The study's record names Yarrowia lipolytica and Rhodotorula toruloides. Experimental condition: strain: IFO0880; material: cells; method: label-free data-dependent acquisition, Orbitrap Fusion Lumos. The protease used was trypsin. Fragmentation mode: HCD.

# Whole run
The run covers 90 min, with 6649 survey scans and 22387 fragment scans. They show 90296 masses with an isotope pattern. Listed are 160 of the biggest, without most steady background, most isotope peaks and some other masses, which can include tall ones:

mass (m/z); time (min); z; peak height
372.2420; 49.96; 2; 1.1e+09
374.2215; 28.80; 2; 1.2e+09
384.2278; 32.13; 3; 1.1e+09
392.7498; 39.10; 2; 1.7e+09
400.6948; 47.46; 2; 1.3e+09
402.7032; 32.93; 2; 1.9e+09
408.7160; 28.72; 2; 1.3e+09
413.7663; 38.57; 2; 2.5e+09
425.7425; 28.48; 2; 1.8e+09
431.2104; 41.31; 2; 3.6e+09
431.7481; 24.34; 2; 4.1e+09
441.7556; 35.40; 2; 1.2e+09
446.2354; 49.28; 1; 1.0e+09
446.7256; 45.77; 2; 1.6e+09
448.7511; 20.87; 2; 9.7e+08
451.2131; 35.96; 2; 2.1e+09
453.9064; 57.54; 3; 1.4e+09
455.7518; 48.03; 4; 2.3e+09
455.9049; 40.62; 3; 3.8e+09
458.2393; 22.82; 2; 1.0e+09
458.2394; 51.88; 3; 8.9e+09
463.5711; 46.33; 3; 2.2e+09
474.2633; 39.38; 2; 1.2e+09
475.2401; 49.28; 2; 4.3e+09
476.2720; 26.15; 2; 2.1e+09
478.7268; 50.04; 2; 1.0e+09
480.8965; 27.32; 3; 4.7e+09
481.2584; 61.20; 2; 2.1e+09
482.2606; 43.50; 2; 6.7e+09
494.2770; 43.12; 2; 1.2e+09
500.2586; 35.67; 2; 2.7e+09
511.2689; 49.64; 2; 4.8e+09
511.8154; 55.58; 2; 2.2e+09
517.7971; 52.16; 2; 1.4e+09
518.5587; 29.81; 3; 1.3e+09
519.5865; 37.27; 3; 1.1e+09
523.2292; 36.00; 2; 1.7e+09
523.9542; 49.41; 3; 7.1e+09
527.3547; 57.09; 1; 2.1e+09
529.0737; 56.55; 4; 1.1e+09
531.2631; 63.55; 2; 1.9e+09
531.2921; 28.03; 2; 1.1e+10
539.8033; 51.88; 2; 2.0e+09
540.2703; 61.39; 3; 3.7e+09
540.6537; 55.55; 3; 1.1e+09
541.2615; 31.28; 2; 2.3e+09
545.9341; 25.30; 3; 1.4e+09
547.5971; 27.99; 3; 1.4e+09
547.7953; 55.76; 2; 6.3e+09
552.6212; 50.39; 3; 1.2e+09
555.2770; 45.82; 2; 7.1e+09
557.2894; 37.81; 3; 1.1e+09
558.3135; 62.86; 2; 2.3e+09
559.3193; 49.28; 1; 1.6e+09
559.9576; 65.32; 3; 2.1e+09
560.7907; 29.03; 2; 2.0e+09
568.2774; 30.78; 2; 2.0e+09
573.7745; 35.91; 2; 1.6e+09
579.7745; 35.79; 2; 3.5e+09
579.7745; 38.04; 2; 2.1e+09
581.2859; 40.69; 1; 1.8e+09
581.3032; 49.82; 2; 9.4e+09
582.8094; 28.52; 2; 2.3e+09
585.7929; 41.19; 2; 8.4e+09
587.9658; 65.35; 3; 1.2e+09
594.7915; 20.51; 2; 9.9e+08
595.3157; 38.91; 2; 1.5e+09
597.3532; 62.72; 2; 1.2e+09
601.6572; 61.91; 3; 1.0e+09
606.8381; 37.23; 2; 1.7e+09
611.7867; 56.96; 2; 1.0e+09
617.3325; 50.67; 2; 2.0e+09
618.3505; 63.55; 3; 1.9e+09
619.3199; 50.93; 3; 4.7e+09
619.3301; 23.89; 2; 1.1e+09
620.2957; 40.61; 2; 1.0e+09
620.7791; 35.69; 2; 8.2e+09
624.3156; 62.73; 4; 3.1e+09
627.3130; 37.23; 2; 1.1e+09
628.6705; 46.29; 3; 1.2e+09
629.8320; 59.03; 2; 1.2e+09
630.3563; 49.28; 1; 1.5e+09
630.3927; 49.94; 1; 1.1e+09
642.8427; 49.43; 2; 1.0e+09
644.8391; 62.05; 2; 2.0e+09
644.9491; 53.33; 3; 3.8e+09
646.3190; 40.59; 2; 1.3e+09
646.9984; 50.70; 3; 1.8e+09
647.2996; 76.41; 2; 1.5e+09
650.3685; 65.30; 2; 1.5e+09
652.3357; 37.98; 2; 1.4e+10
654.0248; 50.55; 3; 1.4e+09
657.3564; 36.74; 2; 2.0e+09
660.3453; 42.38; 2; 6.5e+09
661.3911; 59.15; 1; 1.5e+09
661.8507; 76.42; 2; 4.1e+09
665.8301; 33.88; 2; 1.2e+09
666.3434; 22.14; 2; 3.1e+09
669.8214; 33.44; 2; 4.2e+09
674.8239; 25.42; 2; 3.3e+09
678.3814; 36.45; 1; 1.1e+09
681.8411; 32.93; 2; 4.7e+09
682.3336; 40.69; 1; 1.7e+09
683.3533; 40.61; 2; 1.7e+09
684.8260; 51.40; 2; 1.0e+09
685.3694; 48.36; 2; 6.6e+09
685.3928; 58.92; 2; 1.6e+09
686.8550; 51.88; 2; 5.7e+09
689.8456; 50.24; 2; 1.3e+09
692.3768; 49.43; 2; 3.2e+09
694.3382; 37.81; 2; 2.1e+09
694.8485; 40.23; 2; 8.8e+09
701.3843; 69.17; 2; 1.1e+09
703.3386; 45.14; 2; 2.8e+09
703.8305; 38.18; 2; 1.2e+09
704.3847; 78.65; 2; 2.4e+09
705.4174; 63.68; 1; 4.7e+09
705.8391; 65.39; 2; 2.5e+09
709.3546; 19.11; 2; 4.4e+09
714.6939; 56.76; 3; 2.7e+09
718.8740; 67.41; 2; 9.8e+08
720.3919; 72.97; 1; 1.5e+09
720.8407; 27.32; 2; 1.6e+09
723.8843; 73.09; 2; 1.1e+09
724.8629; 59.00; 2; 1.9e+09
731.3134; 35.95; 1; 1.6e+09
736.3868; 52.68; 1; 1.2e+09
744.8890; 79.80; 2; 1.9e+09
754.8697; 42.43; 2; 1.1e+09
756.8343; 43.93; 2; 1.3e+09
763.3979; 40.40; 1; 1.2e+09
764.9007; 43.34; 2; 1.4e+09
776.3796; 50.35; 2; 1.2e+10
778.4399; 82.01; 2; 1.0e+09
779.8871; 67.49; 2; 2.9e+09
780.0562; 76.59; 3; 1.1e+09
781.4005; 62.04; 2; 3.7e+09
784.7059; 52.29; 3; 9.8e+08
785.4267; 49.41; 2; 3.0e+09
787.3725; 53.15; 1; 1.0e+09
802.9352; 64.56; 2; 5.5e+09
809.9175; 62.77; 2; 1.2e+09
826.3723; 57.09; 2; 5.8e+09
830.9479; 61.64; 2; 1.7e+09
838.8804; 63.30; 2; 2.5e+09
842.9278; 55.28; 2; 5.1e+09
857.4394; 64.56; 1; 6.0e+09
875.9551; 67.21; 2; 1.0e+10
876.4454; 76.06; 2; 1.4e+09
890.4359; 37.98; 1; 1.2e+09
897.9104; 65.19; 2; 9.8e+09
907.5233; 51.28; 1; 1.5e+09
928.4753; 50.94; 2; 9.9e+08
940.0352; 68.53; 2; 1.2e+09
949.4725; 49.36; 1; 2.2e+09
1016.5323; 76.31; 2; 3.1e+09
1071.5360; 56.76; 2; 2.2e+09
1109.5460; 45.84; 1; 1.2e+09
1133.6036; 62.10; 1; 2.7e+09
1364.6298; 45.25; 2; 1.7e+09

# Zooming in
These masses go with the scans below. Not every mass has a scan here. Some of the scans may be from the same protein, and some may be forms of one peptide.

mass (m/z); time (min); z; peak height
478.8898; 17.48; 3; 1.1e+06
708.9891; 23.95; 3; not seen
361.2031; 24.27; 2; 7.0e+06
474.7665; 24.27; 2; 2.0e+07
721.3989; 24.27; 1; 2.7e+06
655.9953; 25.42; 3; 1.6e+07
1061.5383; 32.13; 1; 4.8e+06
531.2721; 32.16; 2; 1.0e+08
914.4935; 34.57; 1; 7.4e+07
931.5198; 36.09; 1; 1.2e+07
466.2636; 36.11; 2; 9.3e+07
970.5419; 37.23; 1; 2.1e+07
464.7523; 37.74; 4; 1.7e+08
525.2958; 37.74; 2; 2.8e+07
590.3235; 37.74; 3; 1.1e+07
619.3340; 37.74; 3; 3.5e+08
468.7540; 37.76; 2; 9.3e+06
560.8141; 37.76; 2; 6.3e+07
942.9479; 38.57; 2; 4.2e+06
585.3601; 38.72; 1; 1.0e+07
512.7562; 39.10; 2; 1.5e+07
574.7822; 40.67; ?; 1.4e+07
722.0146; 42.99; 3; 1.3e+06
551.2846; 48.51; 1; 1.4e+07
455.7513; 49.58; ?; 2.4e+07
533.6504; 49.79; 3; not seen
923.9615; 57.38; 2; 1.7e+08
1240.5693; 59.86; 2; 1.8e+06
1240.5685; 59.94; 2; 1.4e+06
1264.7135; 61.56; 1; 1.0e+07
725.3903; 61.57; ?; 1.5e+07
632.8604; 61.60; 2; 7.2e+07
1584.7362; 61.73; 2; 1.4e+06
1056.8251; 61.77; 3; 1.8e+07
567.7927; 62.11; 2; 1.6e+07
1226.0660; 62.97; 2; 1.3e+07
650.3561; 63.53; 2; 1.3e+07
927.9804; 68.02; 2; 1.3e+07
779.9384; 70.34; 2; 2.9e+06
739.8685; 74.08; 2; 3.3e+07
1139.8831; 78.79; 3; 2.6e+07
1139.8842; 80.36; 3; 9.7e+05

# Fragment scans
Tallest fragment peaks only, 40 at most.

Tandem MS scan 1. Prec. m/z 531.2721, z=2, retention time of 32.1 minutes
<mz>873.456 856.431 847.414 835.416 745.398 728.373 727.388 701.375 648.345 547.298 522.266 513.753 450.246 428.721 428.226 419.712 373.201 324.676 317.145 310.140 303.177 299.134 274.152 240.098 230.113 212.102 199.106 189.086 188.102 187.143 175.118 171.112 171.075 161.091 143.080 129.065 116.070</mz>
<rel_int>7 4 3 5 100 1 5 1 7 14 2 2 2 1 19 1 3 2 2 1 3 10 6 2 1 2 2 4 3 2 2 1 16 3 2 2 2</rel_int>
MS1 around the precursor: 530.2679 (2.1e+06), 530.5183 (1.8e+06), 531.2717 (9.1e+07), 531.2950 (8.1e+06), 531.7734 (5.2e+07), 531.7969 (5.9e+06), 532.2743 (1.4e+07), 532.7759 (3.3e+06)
Proposed peptide: STQPTPFGAR
Probability: 99%
Protein: FGENESH: predicted gene_8.231 protein (FGENESH: predicted gene_8.231, A0A0K3CJ44)
Annotation:
129.07 int(GA)
161.09 a2
171.08 b2-H2O
171.11 int(PT-CO)
175.12 y1
189.09 b2
199.11 int(PT)
212.10 int(TQ-H2O)
230.11 int(TQ)
274.15 y5^2
299.13 b3-H2O
303.18 y3
317.15 b3
324.68 y6^2
373.20 y7^2
428.23 y8-H2O^2
428.72 y8-NH3^2
450.25 y4
522.27 parent-H2O^2
547.30 y5
648.35 y6
727.39 y7-H2O
728.37 y7-NH3
745.40 y7
856.43 y8-NH3
873.46 y8

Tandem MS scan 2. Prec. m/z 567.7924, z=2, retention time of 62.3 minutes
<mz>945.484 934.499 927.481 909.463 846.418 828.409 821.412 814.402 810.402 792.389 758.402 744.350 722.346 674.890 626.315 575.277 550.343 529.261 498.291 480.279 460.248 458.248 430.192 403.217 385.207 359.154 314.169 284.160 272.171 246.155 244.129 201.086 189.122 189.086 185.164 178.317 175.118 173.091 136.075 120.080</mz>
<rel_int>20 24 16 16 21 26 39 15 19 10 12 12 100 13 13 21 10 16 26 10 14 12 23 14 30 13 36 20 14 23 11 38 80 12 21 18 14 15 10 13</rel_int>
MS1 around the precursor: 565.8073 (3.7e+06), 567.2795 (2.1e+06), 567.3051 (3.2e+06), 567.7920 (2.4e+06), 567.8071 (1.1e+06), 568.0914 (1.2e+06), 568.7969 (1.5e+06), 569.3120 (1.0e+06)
Proposed peptide: AELVFDVDAR
Probability: 99%
Protein: Nrap protein-domain containing protein (FGENESH: predicted gene_2.164, A0A0K3C608)
Annotation:
120.08 imm(F)
173.09 a2
175.12 y1
201.09 b2
246.16 y2
314.17 b3
460.25 y4
575.28 y5
722.35 y6
821.41 y7
934.50 y8

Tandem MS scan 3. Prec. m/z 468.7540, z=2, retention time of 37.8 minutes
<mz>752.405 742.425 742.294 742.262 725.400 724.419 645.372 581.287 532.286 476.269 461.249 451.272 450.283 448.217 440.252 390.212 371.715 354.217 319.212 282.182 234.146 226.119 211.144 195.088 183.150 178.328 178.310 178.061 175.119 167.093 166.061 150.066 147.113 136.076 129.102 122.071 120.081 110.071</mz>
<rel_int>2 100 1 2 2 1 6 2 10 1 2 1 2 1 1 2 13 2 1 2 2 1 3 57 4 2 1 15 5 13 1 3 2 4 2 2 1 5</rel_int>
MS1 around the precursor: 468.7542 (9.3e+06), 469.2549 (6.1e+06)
Proposed peptide: GHPLAASGAR
Probability: 99%
Protein: Thiolase, N-terminal domain-domain containing protein (AAT19DRAFT_8885, A0A2T0AIH1)
Annotation:
110.07 imm(H)
167.09 a2
175.12 y1
183.15 int(PL-CO)
195.09 b2
211.14 int(PL)
282.18 int(PLA)
371.72 y8^2
390.21 y4
440.25 int(PLAAS)
461.25 y5
476.27 b5
532.29 y6
645.37 y7
724.42 y8-H2O
725.40 y8-NH3
742.43 y8

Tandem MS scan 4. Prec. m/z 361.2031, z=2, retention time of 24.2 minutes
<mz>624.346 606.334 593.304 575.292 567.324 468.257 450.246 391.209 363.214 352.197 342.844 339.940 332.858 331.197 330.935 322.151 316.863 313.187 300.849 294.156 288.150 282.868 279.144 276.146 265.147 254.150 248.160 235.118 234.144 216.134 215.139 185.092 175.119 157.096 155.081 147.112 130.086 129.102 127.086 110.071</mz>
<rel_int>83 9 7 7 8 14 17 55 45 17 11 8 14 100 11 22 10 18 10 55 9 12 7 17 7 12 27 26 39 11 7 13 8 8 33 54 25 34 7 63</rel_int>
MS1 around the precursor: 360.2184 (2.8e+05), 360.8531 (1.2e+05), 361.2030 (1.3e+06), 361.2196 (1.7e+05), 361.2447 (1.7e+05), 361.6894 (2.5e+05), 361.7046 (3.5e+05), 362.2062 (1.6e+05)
Proposed peptide: PGVHPSK
Probability: 99%
Protein: BY PROTMAP: gi|342321444|gb|EGU13378.1| Cytochrome P450 oxidoreductase [Rhodotorula glutinis ATCC 204091] (FGENESH: predicted gene_2.638, A0A0K3C9R5)
Annotation:
110.07 imm(H)
127.09 a2
129.10 y1-H2O
130.09 y1-NH3
147.11 y1
155.08 b2
157.10 int(GV)
185.09 int(PS)
216.13 y2-H2O
234.14 y2
235.12 int(HP)
254.15 b3
279.14 b6-H2O^2
288.15 b6^2
294.16 int(GVH)
313.19 y3-H2O
322.15 int(HPS)
331.20 y3
352.20 parent-H2O^2
363.21 a4
391.21 b4
450.25 y4-H2O
468.26 y4
567.32 y5
575.29 b6
606.33 y6-H2O
624.35 y6

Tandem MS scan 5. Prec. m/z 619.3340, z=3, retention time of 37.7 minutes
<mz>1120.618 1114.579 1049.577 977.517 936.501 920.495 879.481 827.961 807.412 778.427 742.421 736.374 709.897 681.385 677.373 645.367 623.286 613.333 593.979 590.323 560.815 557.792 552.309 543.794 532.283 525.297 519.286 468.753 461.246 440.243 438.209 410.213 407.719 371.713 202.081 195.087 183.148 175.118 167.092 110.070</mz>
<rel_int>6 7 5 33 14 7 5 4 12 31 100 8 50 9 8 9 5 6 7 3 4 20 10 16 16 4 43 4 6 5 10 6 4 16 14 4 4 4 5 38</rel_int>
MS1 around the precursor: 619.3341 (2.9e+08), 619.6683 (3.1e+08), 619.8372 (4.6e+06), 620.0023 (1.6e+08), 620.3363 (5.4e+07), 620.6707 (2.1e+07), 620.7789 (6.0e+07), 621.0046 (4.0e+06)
Compared with scan 3, this peptide measures about 919.49 Da heavier. The two peak together, so the shorter may have broken off the longer in the ion source. The peaks in common include that scan's y1, y5, y6, y7, y8 and y8^2. Shifted by that mass: scan 3's b2 to 1114.58 (b12 here).
Proposed peptide: SNVHGGAIALGHPLAASGAR
Probability: 99%
Protein: Thiolase, N-terminal domain-domain containing protein (AAT19DRAFT_8885, A0A2T0AIH1)
Annotation:
110.07 imm(H)
167.09 int(HG-CO)
175.12 y1
195.09 int(HG)
202.08 b2
371.71 y8^2
410.21 a4
438.21 b4
440.24 y9^2
461.25 y5
468.75 y10^2
519.29 y17^3
525.30 y11^2
532.28 y6
552.31 y18^3
557.79 b12^2
560.82 y12^2
590.32 y19^3
613.33 parent-H2O^3
623.29 b7
645.37 y7
681.39 y15^2
709.90 y16^2
736.37 b8
742.42 y8
778.43 y17^2
807.41 b9
827.96 y18^2
879.48 y9
920.50 b10
936.50 y10
977.52 b11
1049.58 y11
1114.58 b12
1120.62 y12

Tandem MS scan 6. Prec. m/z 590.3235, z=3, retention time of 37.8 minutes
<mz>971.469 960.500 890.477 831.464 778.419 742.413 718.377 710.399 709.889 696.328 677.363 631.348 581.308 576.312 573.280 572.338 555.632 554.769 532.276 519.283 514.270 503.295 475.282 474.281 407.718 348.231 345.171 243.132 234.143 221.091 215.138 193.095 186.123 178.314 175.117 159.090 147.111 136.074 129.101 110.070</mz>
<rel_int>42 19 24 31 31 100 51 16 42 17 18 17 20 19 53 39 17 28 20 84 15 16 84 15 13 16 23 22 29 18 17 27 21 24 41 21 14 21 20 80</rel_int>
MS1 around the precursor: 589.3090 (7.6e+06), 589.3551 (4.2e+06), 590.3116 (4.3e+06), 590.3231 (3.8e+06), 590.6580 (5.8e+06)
Against scan 5, the neutral mass is about 87.03 Da lighter. The two peak together, so the shorter may have broken off the longer in the ion source. Shared peaks include that scan's y1, y6, y8, y16^2, y17^2 and y17^3. Shifted by that mass, divided by the ion's charge: scan 5's b11 to 890.48 (b10 here), b12^2 to 514.27 (b11^2 here).
Proposed peptide: NVHGGAIALGHPLAASGAR
Probability: 90%
Protein: Thiolase, N-terminal domain-domain containing protein (AAT19DRAFT_8885, A0A2T0AIH1)
Annotation:
110.07 imm(H)
175.12 y1
186.12 a2
514.27 b11^2
519.28 y17^3
532.28 y6
709.89 y16^2
742.41 y8
778.42 y17^2
890.48 b10

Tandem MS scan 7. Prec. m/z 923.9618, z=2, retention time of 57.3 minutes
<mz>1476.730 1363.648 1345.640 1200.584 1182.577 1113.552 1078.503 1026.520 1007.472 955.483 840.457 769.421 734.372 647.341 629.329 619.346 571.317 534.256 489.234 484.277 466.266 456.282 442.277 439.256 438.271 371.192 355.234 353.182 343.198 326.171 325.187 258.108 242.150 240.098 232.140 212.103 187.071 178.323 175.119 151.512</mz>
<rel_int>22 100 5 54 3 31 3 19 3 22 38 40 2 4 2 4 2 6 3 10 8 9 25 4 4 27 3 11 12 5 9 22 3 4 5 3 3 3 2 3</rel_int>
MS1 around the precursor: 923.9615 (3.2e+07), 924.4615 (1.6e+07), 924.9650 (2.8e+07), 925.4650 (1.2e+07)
Proposed peptide: EGALIYSSADAPTEPIGR
Probability: 99%
Protein: Aminomethyltransferase (FGENESH: predicted gene_3.132, A0A0K3CBB6)
Annotation:
175.12 y1
187.07 b2
232.14 y2
240.10 b3-H2O
242.15 int(GAL)
258.11 b3
343.20 a4
353.18 b4-H2O
355.23 int(GALI)
371.19 b4
442.28 y4
456.28 a5
466.27 b5-H2O
484.28 b5
571.32 y5
619.35 a6
629.33 b6-H2O
647.34 b6
734.37 b7
769.42 y7
840.46 y8
955.48 y9
1007.47 b10
1026.52 y10
1078.50 b11
1113.55 y11
1182.58 y12-H2O
1200.58 y12
1345.64 y13-H2O
1363.65 y13
1476.73 y14

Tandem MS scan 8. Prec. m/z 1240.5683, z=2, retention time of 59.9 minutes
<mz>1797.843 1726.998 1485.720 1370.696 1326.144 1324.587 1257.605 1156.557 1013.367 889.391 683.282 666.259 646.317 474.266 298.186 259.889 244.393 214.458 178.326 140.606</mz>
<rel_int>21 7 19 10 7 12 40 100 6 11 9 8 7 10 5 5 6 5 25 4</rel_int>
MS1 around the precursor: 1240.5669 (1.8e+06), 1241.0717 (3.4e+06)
Proposed peptide: GSFYNNPSQDITPGLNEGDEAVR
Probability: 90%
Protein: Protein kinase domain-containing protein (AAT19DRAFT_15922, A0A2T0A573)
Annotation:
474.27 y4
646.32 y6
666.26 b6-NH3
683.28 b6
889.39 y8
1156.56 y11
1257.61 y12
1324.59 b12
1370.70 y13
1485.72 y14
1797.84 y17

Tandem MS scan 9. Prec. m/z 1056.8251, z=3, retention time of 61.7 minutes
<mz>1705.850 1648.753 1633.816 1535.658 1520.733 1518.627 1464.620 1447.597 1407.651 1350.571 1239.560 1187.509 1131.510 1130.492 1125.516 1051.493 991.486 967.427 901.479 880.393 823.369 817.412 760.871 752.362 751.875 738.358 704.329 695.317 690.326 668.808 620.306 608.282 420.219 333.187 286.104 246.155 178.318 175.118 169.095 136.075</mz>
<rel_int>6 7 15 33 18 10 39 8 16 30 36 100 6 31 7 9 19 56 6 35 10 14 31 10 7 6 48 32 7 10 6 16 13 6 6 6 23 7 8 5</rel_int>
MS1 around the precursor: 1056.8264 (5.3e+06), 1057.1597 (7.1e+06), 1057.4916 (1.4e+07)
Proposed peptide: DSTSSAAPHGITNPALIANYGYSGQSGMSSAR
Probability: 99%
Protein: FGENESH: predicted gene_8.231 protein (FGENESH: predicted gene_8.231, A0A0K3CJ44)
Annotation:
136.08 imm(Y)
169.10 int(AP)
175.12 y1
246.16 y2
286.10 b3-H2O
333.19 y3
420.22 y4
608.28 y6
668.81 b14^2
695.32 y7
704.33 b15^2
752.36 b16-NH3^2
760.87 b16^2
817.41 b17^2
823.37 y8
880.39 y9
967.43 y10
991.49 b20^2
1125.52 b12
1130.49 y11
1187.51 y12
1239.56 b13
1350.57 y13
1407.65 b15
1447.60 y14-NH3
1464.62 y14
1518.63 y15-NH3
1520.73 b16
1535.66 y15
1633.82 b17
1648.75 y16

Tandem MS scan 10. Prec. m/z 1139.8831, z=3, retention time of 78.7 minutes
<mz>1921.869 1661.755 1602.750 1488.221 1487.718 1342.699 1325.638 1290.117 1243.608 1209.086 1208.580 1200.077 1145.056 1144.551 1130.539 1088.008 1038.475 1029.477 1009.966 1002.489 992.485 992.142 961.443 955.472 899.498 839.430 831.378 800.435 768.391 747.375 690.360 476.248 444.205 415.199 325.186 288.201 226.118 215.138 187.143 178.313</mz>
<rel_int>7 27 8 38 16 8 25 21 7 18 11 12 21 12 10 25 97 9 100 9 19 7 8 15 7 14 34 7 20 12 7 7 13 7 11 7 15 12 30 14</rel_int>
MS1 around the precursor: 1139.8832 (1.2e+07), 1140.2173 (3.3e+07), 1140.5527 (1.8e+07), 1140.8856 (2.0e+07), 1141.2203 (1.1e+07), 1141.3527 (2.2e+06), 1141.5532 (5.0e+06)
Proposed peptide: TLNDPQVAYQLVGPPYPYTETDAHGWSELR
Probability: 99%
Protein: FGENESH: predicted gene_16.144 protein (FGENESH: predicted gene_16.144, A0A0K3CRC9)
Annotation:
187.14 a2
215.14 b2
226.12 int(PQ)
288.20 y2
325.19 int(PQV)
415.20 int(GPPY)
444.21 b4
476.25 int(AYQL)
690.36 y5
747.38 y6
768.39 b7
831.38 y14^2
839.43 b8
955.47 y8
961.44 y16^2
1002.49 b9
1009.97 y17^2
1029.48 y18-H2O^2
1038.48 y18^2
1088.01 y19^2
1130.54 b10
1144.55 y20^2
1145.06 y20^2 M+1
1200.08 y21-NH3^2
1208.58 y21^2
1209.09 y21^2 M+1
1290.12 y22^2
1325.64 y23^2
1342.70 b12
1487.72 y26^2
1488.22 y26^2 M+1
1661.76 y14
1921.87 y16

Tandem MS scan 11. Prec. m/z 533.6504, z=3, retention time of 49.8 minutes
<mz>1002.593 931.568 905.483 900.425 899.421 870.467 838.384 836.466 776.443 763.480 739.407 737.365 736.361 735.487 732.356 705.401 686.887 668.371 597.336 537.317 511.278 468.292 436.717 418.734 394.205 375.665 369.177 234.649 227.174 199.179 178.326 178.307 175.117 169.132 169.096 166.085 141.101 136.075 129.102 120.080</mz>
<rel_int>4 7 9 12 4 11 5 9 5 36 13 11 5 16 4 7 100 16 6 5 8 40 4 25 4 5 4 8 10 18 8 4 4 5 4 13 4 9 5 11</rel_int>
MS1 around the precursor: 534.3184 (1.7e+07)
Proposed peptide: ILPRPSVPAAEPPVR
Probability: 99%
Protein: FGENESH: predicted gene_8.231 protein (FGENESH: predicted gene_8.231, A0A0K3CJ44)
Annotation:
141.10 int(PA-CO)
169.10 int(PA)
175.12 y1
199.18 a2
227.17 b2
234.65 y4^2
369.18 int(PAAE)
418.73 y8^2
468.29 y4
597.34 y5
668.37 y6
686.89 y13^2
735.49 a7
739.41 y7
763.48 b7
836.47 y8
931.57 b9

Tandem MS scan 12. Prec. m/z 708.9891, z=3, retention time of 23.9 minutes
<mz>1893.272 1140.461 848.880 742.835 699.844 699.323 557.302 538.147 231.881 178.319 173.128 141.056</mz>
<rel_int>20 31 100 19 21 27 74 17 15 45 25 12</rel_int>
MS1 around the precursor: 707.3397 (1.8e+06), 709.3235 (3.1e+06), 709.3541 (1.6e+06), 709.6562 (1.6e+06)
Proposed peptide: SLNNPDSSAANSASHDPPTSR
Probability: 60%
Protein: Uncharacterized protein (FGENESH: predicted gene_8.375, A0A0K3CG10), if the peptide is right
Annotation:
173.13 a2
557.30 y5
699.32 y14^2
742.84 y15^2
848.88 y17^2

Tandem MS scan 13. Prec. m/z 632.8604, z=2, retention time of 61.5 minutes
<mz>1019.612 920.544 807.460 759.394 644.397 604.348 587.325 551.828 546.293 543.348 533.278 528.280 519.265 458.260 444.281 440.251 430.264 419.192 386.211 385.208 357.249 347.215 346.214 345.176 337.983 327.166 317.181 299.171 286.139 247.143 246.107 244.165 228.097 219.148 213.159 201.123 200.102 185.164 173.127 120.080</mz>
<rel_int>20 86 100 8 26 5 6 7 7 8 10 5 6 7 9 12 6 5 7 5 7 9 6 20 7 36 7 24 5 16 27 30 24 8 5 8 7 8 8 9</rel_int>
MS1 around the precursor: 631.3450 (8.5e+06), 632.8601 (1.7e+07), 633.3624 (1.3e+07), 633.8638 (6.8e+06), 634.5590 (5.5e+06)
Proposed peptide: SGTVIYTVSLPK
Probability: 99%
Protein: FGENESH: predicted gene_8.231 protein (FGENESH: predicted gene_8.231, A0A0K3CJ44)
Annotation:
173.13 int(TV-CO)
185.16 int(VI-CO)
201.12 int(TV)
213.16 int(VI)
228.10 b3-H2O
244.17 y2
246.11 b3
317.18 a4
327.17 b4-H2O
345.18 b4
357.25 y3
430.26 a5
440.25 b5-H2O
444.28 y4
458.26 b5
543.35 y5
551.83 y10-H2O^2
644.40 y6
807.46 y7
920.54 y8
1019.61 y9

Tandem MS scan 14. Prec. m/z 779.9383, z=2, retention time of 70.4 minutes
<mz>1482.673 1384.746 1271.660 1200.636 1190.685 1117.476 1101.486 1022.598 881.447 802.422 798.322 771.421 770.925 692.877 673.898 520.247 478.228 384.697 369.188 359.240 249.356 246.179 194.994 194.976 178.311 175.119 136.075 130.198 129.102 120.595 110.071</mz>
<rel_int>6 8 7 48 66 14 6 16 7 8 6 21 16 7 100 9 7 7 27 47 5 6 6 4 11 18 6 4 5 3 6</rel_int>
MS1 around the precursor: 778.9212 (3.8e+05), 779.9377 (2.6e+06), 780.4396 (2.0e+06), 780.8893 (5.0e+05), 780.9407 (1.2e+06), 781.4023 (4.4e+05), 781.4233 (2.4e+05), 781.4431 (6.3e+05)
Proposed peptide: PDRPAPPAALVDALR
Probability: 99%
Protein: BY PROTMAP: gi|342321444|gb|EGU13378.1| Cytochrome P450 oxidoreductase [Rhodotorula glutinis ATCC 204091] (FGENESH: predicted gene_2.638, A0A0K3C9R5)
Annotation:
175.12 y1
359.24 y3
369.19 b3
520.25 b5-NH3
673.90 y13^2
692.88 b14^2
770.93 parent-H2O^2
771.42 parent-NH3^2
802.42 b8
1022.60 y10
1190.69 y12
1200.64 b12
1271.66 b13
1384.75 b14

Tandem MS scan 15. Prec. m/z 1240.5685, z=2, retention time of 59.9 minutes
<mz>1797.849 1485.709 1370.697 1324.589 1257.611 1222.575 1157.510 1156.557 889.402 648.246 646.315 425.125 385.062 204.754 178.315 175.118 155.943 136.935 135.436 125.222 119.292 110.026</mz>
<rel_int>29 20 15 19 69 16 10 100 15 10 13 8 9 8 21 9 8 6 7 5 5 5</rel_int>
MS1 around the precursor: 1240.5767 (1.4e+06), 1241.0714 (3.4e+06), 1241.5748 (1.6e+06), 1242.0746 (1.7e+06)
Same precursor as scan 8 and at about the same time. Shared peaks include scan 8's b12, y6, y8, y11, y12, y13, y14 and y17.
Proposed peptide: GSFYNNPSQDITPGLNEGDEAVR
Probability: 90%
Protein: Protein kinase domain-containing protein (AAT19DRAFT_15922, A0A2T0A573)
Annotation:
175.12 y1
646.32 y6
889.40 y8
1156.56 y11
1257.61 y12
1324.59 b12
1370.70 y13
1485.71 y14
1797.85 y17

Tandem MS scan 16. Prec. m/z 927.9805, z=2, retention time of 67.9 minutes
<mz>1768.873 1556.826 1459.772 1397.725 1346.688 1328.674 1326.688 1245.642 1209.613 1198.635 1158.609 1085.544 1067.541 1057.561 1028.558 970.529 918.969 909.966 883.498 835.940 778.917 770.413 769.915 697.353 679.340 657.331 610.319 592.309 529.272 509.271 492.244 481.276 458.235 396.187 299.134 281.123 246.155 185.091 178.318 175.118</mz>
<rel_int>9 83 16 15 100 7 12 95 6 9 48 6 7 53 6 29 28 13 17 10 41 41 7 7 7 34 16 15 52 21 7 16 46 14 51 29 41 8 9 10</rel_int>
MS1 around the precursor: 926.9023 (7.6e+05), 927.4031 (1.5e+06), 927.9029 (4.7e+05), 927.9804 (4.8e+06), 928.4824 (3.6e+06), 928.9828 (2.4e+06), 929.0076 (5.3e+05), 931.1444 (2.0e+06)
Proposed peptide: PSNPLTSTSSLLQAPDAR
Probability: 99%
Protein: FGENESH: predicted gene_8.231 protein (FGENESH: predicted gene_8.231, A0A0K3CJ44)
Annotation:
175.12 y1
185.09 b2
246.16 y2
281.12 b3-H2O
299.13 b3
396.19 b4
458.24 y4
481.28 a5
492.24 b5-NH3
509.27 b5
529.27 y5
592.31 b6-H2O
610.32 b6
657.33 y6
679.34 b7-H2O
697.35 b7
769.92 y15-H2O^2
770.41 y7
778.92 y15^2
835.94 y16^2
883.50 y8
918.97 parent-H2O^2
970.53 y9
1057.56 y10
1067.54 b11-H2O
1085.54 b11
1158.61 y11
1198.64 b12
1245.64 y12
1326.69 b13
1328.67 y13-H2O
1346.69 y13
1397.73 b14
1459.77 y14
1556.83 y15

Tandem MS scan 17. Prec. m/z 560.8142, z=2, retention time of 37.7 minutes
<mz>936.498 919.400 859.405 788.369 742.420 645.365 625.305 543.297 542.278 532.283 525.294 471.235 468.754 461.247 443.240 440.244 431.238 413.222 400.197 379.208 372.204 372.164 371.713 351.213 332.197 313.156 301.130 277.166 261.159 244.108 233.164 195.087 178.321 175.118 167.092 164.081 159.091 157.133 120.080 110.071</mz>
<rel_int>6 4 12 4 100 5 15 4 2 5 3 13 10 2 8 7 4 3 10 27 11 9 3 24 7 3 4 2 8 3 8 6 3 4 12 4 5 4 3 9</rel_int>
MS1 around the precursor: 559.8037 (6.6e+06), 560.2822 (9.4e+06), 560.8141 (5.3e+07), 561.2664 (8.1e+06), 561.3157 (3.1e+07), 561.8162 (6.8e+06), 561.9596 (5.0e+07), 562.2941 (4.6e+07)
Compared with scan 3, the neutral mass is about 184.12 Da heavier. The two peak together, so the shorter may have broken off the longer in the ion source. The peaks in common include scan 3's y1, y5, y6, y7, y8 and y8^2. Moved by the same mass: that scan's b2 to 379.21 (b4 here).
Proposed peptide: ALGHPLAASGAR
Probability: 99%
Protein: Thiolase, N-terminal domain-domain containing protein (AAT19DRAFT_8885, A0A2T0AIH1)
Annotation:
110.07 imm(H)
157.13 a2
167.09 int(GH-CO)
175.12 y1
195.09 int(GH)
351.21 a4
371.71 y8^2
372.20 y4-H2O
379.21 b4
431.24 y9-H2O^2
440.24 y9^2
443.24 y5-H2O
461.25 y5
468.75 y10^2
525.29 y11^2
532.28 y6
645.37 y7
742.42 y8
936.50 y10

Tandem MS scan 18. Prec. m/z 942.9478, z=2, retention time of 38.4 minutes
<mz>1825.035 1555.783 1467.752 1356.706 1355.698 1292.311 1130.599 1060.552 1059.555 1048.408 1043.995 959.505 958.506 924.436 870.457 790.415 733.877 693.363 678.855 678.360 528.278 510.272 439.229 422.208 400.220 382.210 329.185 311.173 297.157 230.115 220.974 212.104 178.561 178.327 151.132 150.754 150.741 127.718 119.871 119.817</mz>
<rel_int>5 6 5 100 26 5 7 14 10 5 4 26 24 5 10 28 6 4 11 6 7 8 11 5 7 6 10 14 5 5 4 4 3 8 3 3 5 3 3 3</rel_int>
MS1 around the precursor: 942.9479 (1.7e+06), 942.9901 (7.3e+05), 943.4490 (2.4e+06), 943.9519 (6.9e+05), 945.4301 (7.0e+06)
Proposed peptide: none found
Some peaks fit a peptide that may have been co-isolated: AASVAQPQATPAPPAGYSAK, charge 2, m/z 941.99; its peaks: b3 230.12, b5 400.22, b6 528.28, y8 790.42, y10 958.51, y14 1355.70

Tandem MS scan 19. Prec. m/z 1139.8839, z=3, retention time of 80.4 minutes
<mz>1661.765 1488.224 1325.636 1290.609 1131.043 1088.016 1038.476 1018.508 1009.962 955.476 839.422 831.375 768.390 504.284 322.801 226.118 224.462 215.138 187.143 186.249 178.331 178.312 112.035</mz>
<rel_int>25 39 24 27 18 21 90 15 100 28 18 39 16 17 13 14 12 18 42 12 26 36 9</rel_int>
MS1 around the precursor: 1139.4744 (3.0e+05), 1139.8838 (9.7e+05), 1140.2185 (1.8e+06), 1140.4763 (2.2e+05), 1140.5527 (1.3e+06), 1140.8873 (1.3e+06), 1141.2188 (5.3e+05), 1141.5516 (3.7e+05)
Same precursor as scan 10, but 2 min later. Shared peaks include scan 10's b8, y8, y14, y14^2, y17^2, y18^2, y19^2 and y23^2.
Proposed peptide: TLNDPQVAYQLVGPPYPYTETDAHGWSELR
Probability: 90%
Protein: FGENESH: predicted gene_16.144 protein (FGENESH: predicted gene_16.144, A0A0K3CRC9)
Annotation:
187.14 a2
215.14 b2
226.12 int(PQ)
504.28 y4
768.39 b7
831.38 y14^2
839.42 b8
955.48 y8
1009.96 y17^2
1038.48 y18^2
1088.02 y19^2
1325.64 y23^2
1661.77 y14

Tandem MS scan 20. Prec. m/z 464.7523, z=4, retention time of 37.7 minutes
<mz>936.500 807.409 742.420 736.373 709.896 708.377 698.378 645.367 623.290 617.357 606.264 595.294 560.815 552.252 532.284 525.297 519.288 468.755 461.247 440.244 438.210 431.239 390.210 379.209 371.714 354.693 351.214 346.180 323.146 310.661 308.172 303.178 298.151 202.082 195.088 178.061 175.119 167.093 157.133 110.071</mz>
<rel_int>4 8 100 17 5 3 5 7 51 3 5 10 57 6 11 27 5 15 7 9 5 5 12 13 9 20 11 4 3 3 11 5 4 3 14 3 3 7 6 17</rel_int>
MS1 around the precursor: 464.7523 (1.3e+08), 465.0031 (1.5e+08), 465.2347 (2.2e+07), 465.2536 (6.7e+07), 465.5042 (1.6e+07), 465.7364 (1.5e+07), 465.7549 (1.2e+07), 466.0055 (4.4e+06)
Same neutral mass as scan 5, at another charge and at about the same time. The peaks in common include scan 5's y8^2, y9^2, y10, y10^2, y11^2, y12^2, y16^2 and y17^3.
Proposed peptide: SNVHGGAIALGHPLAASGAR
Probability: 99%
Protein: Thiolase, N-terminal domain-domain containing protein (AAT19DRAFT_8885, A0A2T0AIH1)
Annotation:
110.07 imm(H)
167.09 int(HG-CO)
175.12 y1
195.09 int(HG)
202.08 b2
303.18 y3
308.17 int(LGH)
323.15 int(HGGA)
371.71 y8^2
379.21 int(ALGH)
390.21 y4
431.24 y9-H2O^2
438.21 b4
440.24 y9^2
461.25 y5
468.76 y10^2
519.29 y17^3
525.30 y11^2
532.28 y6
552.25 b6
560.82 y12^2
595.29 a7
606.26 b7-NH3
617.36 y13^2
623.29 b7
645.37 y7
698.38 b15^2
708.38 a8
709.90 y16^2
736.37 b8
742.42 y8
807.41 b9
936.50 y10

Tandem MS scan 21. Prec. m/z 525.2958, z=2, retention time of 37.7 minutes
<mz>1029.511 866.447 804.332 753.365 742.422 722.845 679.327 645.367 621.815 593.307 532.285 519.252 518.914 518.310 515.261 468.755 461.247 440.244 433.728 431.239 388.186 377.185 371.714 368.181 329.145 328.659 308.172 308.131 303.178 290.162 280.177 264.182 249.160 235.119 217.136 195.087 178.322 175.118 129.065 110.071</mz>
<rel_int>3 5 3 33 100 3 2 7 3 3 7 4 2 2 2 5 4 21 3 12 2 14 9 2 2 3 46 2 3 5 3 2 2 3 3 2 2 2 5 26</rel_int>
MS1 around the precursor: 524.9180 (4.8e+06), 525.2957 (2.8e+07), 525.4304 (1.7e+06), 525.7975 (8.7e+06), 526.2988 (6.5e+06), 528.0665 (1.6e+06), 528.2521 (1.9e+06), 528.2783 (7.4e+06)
Compared with scan 17, this peptide measures about 71.04 Da lighter. The two peak together, so the shorter may have broken off the longer in the ion source. The peaks in common include that scan's y1, y5, y6, y7, y8, y8^2, y9^2 and y10^2. Shifted by that mass: that scan's b4 to 308.17 (b3 here).
Proposed peptide: LGHPLAASGAR
Probability: 99%
Protein: Thiolase, N-terminal domain-domain containing protein (AAT19DRAFT_8885, A0A2T0AIH1)
Annotation:
110.07 imm(H)
129.07 int(GA)
175.12 y1
195.09 int(GH)
235.12 int(HP)
280.18 a3
290.16 b3-H2O
303.18 y3
308.17 b3
371.71 y8^2
431.24 y9-H2O^2
440.24 y9^2
461.25 y5
468.76 y10^2
515.26 y6-NH3
518.31 b5
532.29 y6
645.37 y7
742.42 y8

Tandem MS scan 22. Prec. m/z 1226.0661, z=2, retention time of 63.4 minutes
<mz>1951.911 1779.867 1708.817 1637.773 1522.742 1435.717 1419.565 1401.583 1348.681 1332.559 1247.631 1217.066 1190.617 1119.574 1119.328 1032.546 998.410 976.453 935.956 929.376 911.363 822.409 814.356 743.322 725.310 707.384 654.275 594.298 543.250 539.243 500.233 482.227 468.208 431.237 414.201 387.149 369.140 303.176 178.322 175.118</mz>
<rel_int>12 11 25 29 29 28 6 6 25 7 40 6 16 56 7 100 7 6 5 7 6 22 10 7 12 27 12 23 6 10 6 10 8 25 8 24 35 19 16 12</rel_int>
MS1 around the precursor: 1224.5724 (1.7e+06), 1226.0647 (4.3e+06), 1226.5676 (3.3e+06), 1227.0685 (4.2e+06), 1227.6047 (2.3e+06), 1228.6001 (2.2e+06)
Proposed peptide: EEQLGDAADSSTGASPLDLYQQR
Probability: 99%
Protein: Nrap protein-domain containing protein (FGENESH: predicted gene_2.164, A0A0K3C608)
Annotation:
175.12 y1
303.18 y2
369.14 b3-H2O
387.15 b3
414.20 int(QLGD)
431.24 y3
482.23 b4-H2O
500.23 b4
539.24 b5-H2O
594.30 y4
654.28 b6-H2O
707.38 y5
725.31 b7-H2O
743.32 b7
814.36 b8
822.41 y6
911.36 b9-H2O
929.38 b9
976.45 y19^2
998.41 b10-H2O
1032.55 y8
1119.57 y9
1190.62 y10
1217.07 parent-H2O^2
1247.63 y11
1332.56 b14
1348.68 y12
1401.58 b15-H2O
1419.57 b15
1435.72 y13
1522.74 y14
1637.77 y15
1708.82 y16
1779.87 y17
1951.91 y19

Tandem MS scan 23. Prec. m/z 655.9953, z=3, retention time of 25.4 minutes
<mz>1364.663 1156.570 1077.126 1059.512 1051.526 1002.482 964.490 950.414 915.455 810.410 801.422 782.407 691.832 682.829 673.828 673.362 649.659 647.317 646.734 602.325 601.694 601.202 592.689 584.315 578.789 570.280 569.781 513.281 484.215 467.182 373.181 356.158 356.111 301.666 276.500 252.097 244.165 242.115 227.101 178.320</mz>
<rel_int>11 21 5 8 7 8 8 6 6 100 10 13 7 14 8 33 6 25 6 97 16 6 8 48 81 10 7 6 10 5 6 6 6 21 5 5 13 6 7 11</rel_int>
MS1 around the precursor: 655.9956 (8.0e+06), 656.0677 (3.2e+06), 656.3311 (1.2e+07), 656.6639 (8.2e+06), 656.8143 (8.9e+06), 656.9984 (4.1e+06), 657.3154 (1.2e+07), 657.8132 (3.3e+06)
Proposed peptide: REAVGAPEPGSNQAPAATSR
Probability: 90%
Protein: FGENESH: predicted gene_8.231 protein (FGENESH: predicted gene_8.231, A0A0K3CJ44)
Annotation:
227.10 int(PE)
242.12 int(PGS)
301.67 y6^2
356.16 int(PGSN)
484.22 int(PGSNQ)
513.28 b5
569.78 y12-H2O^2
570.28 y12-NH3^2
578.79 y12^2
584.32 b6
602.33 y6
647.32 b13^2
673.36 y7
673.83 b14-H2O^2
682.83 b14^2
691.83 y14^2
801.42 y8
810.41 b8
915.46 y9
964.49 b10
1002.48 y10
1051.53 b11
1059.51 y11
1156.57 y12
1364.66 b14

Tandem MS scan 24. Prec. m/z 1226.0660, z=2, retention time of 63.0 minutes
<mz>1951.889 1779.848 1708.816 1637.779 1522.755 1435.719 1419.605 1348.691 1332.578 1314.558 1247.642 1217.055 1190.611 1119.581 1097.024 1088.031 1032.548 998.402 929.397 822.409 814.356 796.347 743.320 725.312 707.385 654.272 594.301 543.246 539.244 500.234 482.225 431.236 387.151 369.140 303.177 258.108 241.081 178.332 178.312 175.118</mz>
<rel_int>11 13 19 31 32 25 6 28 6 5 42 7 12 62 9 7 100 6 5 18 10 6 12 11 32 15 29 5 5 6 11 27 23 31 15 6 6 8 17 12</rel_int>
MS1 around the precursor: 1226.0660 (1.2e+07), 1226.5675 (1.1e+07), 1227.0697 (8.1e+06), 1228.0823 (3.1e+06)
The same precursor as scan 22 and at about the same time. Shared peaks include that scan's y11, y12, y13, y14, y15, y16, y17 and y19.
Proposed peptide: EEQLGDAADSSTGASPLDLYQQR
Probability: 99%
Protein: Nrap protein-domain containing protein (FGENESH: predicted gene_2.164, A0A0K3C608)
Annotation:
175.12 y1
241.08 b2-H2O
258.11 int(EQ)
303.18 y2
369.14 b3-H2O
387.15 b3
431.24 y3
482.23 b4-H2O
500.23 b4
539.24 b5-H2O
594.30 y4
654.27 b6-H2O
707.39 y5
725.31 b7-H2O
743.32 b7
796.35 b8-H2O
814.36 b8
822.41 y6
929.40 b9
998.40 b10-H2O
1032.55 y8
1088.03 y21-H2O^2
1097.02 y21^2
1119.58 y9
1190.61 y10
1217.06 parent-H2O^2
1247.64 y11
1314.56 b14-H2O
1348.69 y12
1419.61 b15
1435.72 y13
1522.76 y14
1637.78 y15
1708.82 y16
1779.85 y17
1951.89 y19

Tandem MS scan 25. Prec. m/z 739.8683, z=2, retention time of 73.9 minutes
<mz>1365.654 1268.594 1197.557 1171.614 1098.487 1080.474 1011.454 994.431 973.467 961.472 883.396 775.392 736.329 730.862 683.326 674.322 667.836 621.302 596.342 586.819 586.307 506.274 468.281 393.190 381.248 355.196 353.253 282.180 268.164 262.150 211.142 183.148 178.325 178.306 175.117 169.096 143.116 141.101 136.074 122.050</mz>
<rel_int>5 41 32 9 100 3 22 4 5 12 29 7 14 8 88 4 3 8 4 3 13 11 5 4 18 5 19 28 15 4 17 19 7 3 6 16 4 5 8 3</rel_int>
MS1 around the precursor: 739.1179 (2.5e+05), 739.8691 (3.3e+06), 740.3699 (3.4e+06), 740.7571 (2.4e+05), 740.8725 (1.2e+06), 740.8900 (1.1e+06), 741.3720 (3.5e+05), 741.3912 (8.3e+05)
Proposed peptide: LPAVSQFDDLMSR
Probability: 99%
Protein: FGENESH: predicted gene_8.231 protein (FGENESH: predicted gene_8.231, A0A0K3CJ44)
Annotation:
141.10 int(PA-CO)
169.10 int(PA)
175.12 y1
183.15 a2
211.14 b2
262.15 y2
268.16 int(PAV)
282.18 b3
353.25 a4
355.20 int(PAVS)
381.25 b4
393.19 y3
468.28 b5
506.27 y4
596.34 b6
621.30 y5
674.32 y12-H2O^2
683.33 y12^2
730.86 parent-H2O^2
736.33 y6
883.40 y7
973.47 b9
994.43 y8-NH3
1011.45 y8
1080.47 y9-H2O
1098.49 y9
1197.56 y10
1268.59 y11
1365.65 y12

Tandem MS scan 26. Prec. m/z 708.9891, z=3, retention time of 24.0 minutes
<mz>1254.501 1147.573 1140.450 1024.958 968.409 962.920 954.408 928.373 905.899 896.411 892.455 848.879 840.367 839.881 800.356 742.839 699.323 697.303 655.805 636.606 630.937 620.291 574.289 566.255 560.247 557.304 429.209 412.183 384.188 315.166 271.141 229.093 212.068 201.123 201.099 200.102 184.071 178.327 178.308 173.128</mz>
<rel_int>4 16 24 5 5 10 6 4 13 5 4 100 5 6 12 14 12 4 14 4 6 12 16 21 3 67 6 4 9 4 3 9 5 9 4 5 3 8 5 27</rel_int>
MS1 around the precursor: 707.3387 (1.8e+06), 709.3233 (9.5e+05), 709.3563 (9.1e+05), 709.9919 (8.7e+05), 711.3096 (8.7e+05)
Proposed peptide: SLNNPDSSAANSASHDPPTSR
Probability: 99%
Protein: Uncharacterized protein (FGENESH: predicted gene_8.375, A0A0K3CG10)
Annotation:
173.13 a2
201.10 int(NN-CO)
201.12 b2
229.09 int(NN)
315.17 b3
412.18 b4-NH3
429.21 b4
557.30 y5
620.29 y12^2
655.81 y13^2
699.32 y14^2
742.84 y15^2
800.36 y16^2
839.88 y17-H2O^2
840.37 y17-NH3^2
848.88 y17^2
905.90 y18^2
954.41 y19-NH3^2
962.92 y19^2

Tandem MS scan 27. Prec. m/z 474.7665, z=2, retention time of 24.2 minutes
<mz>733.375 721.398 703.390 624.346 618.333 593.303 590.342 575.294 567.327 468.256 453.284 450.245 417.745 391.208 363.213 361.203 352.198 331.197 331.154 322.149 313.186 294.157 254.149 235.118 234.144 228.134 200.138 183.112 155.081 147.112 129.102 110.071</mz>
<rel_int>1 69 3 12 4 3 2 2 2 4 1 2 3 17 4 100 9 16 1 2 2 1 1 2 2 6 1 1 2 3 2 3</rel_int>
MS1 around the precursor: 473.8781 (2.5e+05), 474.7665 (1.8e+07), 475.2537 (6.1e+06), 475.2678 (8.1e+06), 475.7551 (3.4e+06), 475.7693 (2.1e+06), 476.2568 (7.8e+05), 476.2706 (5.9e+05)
Compared with scan 4, this peptide measures about 227.13 Da heavier. The two peak together, so the shorter may have broken off the longer in the ion source. Recurring here: scan 4's y1, y2, y3, y4, y5 and y6. Shifted by that mass: that scan's b4 to 618.33 (b7 here).
Proposed peptide: GGLPGVHPSK
Probability: 99%
Protein: BY PROTMAP: gi|342321444|gb|EGU13378.1| Cytochrome P450 oxidoreductase [Rhodotorula glutinis ATCC 204091] (FGENESH: predicted gene_2.638, A0A0K3C9R5)
Annotation:
110.07 imm(H)
129.10 y1-H2O
147.11 y1
155.08 int(PG)
200.14 a3
228.13 b3
234.14 y2
235.12 int(HP)
254.15 int(PGV)
294.16 int(GVH)
313.19 y3-H2O
322.15 int(HPS)
331.20 y3
352.20 y7-H2O^2
361.20 y7^2
391.21 int(PGVH)
417.75 y8^2
450.25 y4-H2O
468.26 y4
567.33 y5
575.29 int(PGVHPS)
590.34 a7
618.33 b7
624.35 y6
703.39 y7-H2O
721.40 y7

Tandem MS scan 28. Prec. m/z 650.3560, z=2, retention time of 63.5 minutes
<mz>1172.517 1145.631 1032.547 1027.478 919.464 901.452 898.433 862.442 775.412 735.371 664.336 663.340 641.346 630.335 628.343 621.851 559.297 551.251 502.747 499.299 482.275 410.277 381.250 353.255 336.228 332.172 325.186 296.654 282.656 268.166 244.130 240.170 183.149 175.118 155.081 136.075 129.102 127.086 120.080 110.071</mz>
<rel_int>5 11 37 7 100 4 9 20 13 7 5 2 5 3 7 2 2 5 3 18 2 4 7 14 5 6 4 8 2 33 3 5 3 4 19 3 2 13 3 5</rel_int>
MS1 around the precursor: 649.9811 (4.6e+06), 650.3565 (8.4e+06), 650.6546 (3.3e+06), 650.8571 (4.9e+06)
Proposed peptide: GPLLGSFEPVQR
Probability: 99%
Protein: Uncharacterized protein (FGENESH: predicted gene_8.375, A0A0K3CG10)
Annotation:
120.08 imm(F)
127.09 a2
155.08 b2
175.12 y1
240.17 a3
268.17 b3
325.19 int(PVQ)
353.26 a4
381.25 b4
482.28 y4-NH3
499.30 y4
621.85 y11^2
628.34 y5
641.35 parent-H2O^2
775.41 y6
862.44 y7
901.45 y8-H2O
919.46 y8
1032.55 y9
1145.63 y10
Likely interfering peptide: HGLFHAIC[+125.0477]ANEAWTPR, charge 3, m/z 649.98; its peaks: y4 559.30, y5 630.34, b6 663.34, y9 1172.52

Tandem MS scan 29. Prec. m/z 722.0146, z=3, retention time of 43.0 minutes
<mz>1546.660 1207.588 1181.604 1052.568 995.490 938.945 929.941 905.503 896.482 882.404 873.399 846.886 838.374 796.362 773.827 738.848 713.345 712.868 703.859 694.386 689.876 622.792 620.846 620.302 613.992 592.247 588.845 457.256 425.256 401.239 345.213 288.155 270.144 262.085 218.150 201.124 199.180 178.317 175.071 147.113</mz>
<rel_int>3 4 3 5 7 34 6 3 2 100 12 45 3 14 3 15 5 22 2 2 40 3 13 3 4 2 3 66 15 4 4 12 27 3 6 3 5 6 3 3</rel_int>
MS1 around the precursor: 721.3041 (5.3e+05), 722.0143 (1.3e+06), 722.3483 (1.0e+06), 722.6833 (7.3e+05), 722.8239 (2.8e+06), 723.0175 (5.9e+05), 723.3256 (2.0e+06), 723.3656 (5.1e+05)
Proposed peptide: SSLIATDGMNTGRDENGNLAK
Probability: 90%
Protein: Proteophosphoglycan 5 (AAT19DRAFT_12216, A0A2T0AFM0)
Annotation:
147.11 y1
175.07 b2
201.12 y2-NH3
218.15 y2
270.14 b3-H2O
288.16 b3
401.24 b4
738.85 y14^2
796.36 y15^2
838.37 y16-NH3^2
846.89 y16^2
873.40 y17-H2O^2
882.40 y17^2
929.94 y18-H2O^2
938.95 y18^2
995.49 y19^2

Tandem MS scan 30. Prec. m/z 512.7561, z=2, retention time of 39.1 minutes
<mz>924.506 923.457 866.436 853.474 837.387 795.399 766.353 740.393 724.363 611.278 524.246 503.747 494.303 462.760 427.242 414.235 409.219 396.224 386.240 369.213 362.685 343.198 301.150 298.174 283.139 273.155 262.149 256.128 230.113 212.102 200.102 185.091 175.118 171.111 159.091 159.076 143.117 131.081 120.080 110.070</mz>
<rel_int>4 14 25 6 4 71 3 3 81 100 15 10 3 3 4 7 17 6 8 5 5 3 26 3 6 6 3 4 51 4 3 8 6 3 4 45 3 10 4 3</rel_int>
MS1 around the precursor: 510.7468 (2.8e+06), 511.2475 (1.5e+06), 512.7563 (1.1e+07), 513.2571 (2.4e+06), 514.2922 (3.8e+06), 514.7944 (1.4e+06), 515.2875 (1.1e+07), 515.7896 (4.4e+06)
Proposed peptide: TGAALSDFSR
Probability: 99%
Protein: Uncharacterized protein (FGENESH: predicted gene_8.375, A0A0K3CG10)
Annotation:
120.08 imm(F)
131.08 a2
159.08 b2
175.12 y1
200.10 int(GAA)
212.10 b3-H2O
230.11 b3
262.15 y2
273.16 a4
283.14 b4-H2O
301.15 b4
343.20 int(AALS)
362.69 y6^2
386.24 a5
396.22 b5-H2O
409.22 y3
414.24 b5
503.75 parent-H2O^2
524.25 y4
611.28 y5
724.36 y6
795.40 y7
866.44 y8
923.46 y9

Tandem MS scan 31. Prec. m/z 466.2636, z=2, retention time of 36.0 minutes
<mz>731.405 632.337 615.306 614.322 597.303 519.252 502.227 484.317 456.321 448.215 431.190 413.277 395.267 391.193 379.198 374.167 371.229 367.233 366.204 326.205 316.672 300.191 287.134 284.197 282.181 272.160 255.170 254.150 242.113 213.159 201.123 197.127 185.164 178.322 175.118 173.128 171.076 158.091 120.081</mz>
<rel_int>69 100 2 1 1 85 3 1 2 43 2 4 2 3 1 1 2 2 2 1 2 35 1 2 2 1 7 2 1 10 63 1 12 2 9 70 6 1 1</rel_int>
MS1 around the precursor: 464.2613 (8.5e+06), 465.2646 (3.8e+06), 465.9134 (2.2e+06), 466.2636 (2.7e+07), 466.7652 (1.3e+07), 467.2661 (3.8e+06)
Proposed peptide: SLVLAGSER
Probability: 99%
Protein: Proteophosphoglycan 5 (AAT19DRAFT_12216, A0A2T0AFM0)
Annotation:
158.09 y1-NH3
173.13 a2
175.12 y1
185.16 int(LV-CO)
201.12 b2
213.16 int(LV)
282.18 b3-H2O
284.20 int(VLA)
287.13 y2-NH3
300.19 b3
316.67 y6^2
366.20 y7^2
374.17 y3-NH3
391.19 y3
395.27 b4-H2O
413.28 b4
431.19 y4-NH3
448.22 y4
456.32 a5
484.32 b5
502.23 y5-NH3
519.25 y5
614.32 y6-H2O
615.31 y6-NH3
632.34 y6
731.41 y7

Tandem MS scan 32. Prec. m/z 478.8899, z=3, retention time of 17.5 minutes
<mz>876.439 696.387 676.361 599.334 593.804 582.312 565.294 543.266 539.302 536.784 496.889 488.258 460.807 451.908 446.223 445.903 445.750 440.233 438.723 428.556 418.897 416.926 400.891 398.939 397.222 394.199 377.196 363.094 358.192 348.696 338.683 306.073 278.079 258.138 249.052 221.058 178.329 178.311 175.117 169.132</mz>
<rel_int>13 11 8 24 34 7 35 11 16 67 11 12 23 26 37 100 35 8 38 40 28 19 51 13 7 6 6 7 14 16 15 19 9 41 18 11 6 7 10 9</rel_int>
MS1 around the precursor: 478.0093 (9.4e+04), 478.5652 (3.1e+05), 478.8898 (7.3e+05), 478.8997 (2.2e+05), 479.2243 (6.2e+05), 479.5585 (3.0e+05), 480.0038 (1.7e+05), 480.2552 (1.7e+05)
Proposed peptide: C[+47.9847]PGGPVAEHHQVR
Probability: 85%
Protein: Aminomethyltransferase (FGENESH: predicted gene_3.132, A0A0K3CBB6)
Annotation:
175.12 y1
221.06 a2
249.05 b2
278.08 a3
306.07 b3
338.68 y5^2
363.09 b4
377.20 y10^3
394.20 y6-H2O^2
428.56 y12^3
438.72 y7^2
488.26 y8^2
536.78 y9^2
539.30 y4
565.29 y10^2
593.80 y11^2
676.36 y5
876.44 y7

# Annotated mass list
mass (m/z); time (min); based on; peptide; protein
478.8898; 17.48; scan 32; C[+47.9847]PGGPVAEHHQVR; Aminomethyltransferase (A0A0K3CBB6)
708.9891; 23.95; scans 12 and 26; SLNNPDSSAANSASHDPPTSR; Uncharacterized protein (A0A0K3CG10)
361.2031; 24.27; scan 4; PGVHPSK; BY PROTMAP: gi|342321444|gb|EGU13378.1| Cytochrome P450 oxidoreductase [Rhodotorula glutinis ATCC 204091] (A0A0K3C9R5)
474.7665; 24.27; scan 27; GGLPGVHPSK; BY PROTMAP: gi|342321444|gb|EGU13378.1| Cytochrome P450 oxidoreductase [Rhodotorula glutinis ATCC 204091] (A0A0K3C9R5)
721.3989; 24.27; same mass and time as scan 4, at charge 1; PGVHPSK; BY PROTMAP: gi|342321444|gb|EGU13378.1| Cytochrome P450 oxidoreductase [Rhodotorula glutinis ATCC 204091] (A0A0K3C9R5)
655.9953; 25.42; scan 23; REAVGAPEPGSNQAPAATSR; FGENESH: predicted gene_8.231 protein (A0A0K3CJ44)
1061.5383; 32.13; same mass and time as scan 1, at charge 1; STQPTPFGAR; FGENESH: predicted gene_8.231 protein (A0A0K3CJ44)
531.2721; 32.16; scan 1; STQPTPFGAR; FGENESH: predicted gene_8.231 protein (A0A0K3CJ44)
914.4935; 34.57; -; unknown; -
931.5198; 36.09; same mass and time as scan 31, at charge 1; SLVLAGSER; Proteophosphoglycan 5 (A0A2T0AFM0)
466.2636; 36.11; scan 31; SLVLAGSER; Proteophosphoglycan 5 (A0A2T0AFM0)
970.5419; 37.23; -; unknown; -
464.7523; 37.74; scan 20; SNVHGGAIALGHPLAASGAR; Thiolase, N-terminal domain-domain containing protein (A0A2T0AIH1)
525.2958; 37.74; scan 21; LGHPLAASGAR; Thiolase, N-terminal domain-domain containing protein (A0A2T0AIH1)
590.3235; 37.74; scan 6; NVHGGAIALGHPLAASGAR; Thiolase, N-terminal domain-domain containing protein (A0A2T0AIH1)
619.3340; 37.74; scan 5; SNVHGGAIALGHPLAASGAR; Thiolase, N-terminal domain-domain containing protein (A0A2T0AIH1)
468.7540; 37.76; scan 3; GHPLAASGAR; Thiolase, N-terminal domain-domain containing protein (A0A2T0AIH1)
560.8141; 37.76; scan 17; ALGHPLAASGAR; Thiolase, N-terminal domain-domain containing protein (A0A2T0AIH1)
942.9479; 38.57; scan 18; unknown; -
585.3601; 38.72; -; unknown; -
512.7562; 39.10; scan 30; TGAALSDFSR; Uncharacterized protein (A0A0K3CG10)
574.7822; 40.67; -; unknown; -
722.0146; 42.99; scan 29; SSLIATDGMNTGRDENGNLAK; Proteophosphoglycan 5 (A0A2T0AFM0)
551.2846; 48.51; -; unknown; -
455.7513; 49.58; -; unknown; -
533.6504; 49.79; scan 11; ILPRPSVPAAEPPVR; FGENESH: predicted gene_8.231 protein (A0A0K3CJ44)
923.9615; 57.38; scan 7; EGALIYSSADAPTEPIGR; Aminomethyltransferase (A0A0K3CBB6)
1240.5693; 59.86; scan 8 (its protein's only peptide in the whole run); GSFYNNPSQDITPGLNEGDEAVR; Protein kinase domain-containing protein (A0A2T0A573) (rests on one peptide)
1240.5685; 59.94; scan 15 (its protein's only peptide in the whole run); GSFYNNPSQDITPGLNEGDEAVR; Protein kinase domain-containing protein (A0A2T0A573) (rests on one peptide)
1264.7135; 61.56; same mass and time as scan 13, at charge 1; SGTVIYTVSLPK; FGENESH: predicted gene_8.231 protein (A0A0K3CJ44)
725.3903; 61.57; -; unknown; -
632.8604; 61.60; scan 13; SGTVIYTVSLPK; FGENESH: predicted gene_8.231 protein (A0A0K3CJ44)
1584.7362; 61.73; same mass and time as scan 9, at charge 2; DSTSSAAPHGITNPALIANYGYSGQSGMSSAR; FGENESH: predicted gene_8.231 protein (A0A0K3CJ44)
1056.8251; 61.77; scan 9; DSTSSAAPHGITNPALIANYGYSGQSGMSSAR; FGENESH: predicted gene_8.231 protein (A0A0K3CJ44)
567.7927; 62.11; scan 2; AELVFDVDAR; Nrap protein-domain containing protein (A0A0K3C608)
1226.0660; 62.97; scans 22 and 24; EEQLGDAADSSTGASPLDLYQQR; Nrap protein-domain containing protein (A0A0K3C608)
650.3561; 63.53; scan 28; GPLLGSFEPVQR; Uncharacterized protein (A0A0K3CG10)
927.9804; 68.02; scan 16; PSNPLTSTSSLLQAPDAR; FGENESH: predicted gene_8.231 protein (A0A0K3CJ44)
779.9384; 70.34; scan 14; PDRPAPPAALVDALR; BY PROTMAP: gi|342321444|gb|EGU13378.1| Cytochrome P450 oxidoreductase [Rhodotorula glutinis ATCC 204091] (A0A0K3C9R5)
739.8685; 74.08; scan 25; LPAVSQFDDLMSR; FGENESH: predicted gene_8.231 protein (A0A0K3CJ44)
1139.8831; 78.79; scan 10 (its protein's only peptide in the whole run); TLNDPQVAYQLVGPPYPYTETDAHGWSELR; FGENESH: predicted gene_16.144 protein (A0A0K3CRC9) (rests on one peptide)
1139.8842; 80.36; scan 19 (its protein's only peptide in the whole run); TLNDPQVAYQLVGPPYPYTETDAHGWSELR; FGENESH: predicted gene_16.144 protein (A0A0K3CRC9) (rests on one peptide)

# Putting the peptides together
- Scans 1, 9, 11, 13, 16, 23 and 25: 7 peptides of FGENESH: predicted gene_8.231 protein (FGENESH: predicted gene_8.231, A0A0K3CJ44). These scans cover residues 117-134, 297-306, 765-779, 900-912, 1085-1096, 1179-1198 and 1483-1514 of its 1976 residues.
- Scans 2, 22 and 24: 2 peptides of Nrap protein-domain containing protein (FGENESH: predicted gene_2.164, A0A0K3C608). These scans cover residues 906-915 and 950-972 of its 1308 residues.
- Scans 3, 5, 6, 17, 20 and 21: 5 peptides of Thiolase, N-terminal domain-domain containing protein (AAT19DRAFT_8885, A0A2T0AIH1). These scans cover residues 342-361 of its 397 residues.
- Scans 4, 14 and 27: 3 peptides of BY PROTMAP: gi|342321444|gb|EGU13378.1| Cytochrome P450 oxidoreductase [Rhodotorula glutinis ATCC 204091] (FGENESH: predicted gene_2.638, A0A0K3C9R5). These scans cover residues 34-48 and 158-167 of its 348 residues.
- Scans 7 and 32: 2 peptides of Aminomethyltransferase (FGENESH: predicted gene_3.132, A0A0K3CBB6). These scans cover residues 66-78 and 355-372 of its 431 residues.
- Scans 26, 28 and 30: 3 peptides of Uncharacterized protein (FGENESH: predicted gene_8.375, A0A0K3CG10). These scans cover residues 741-761, 796-807 and 929-938 of its 1130 residues. Scan 12 may belong here too.
- Scans 29 and 31: 2 peptides of Proteophosphoglycan 5 (AAT19DRAFT_12216, A0A2T0AFM0). These scans cover residues 52-60 and 221-241 of its 299 residues.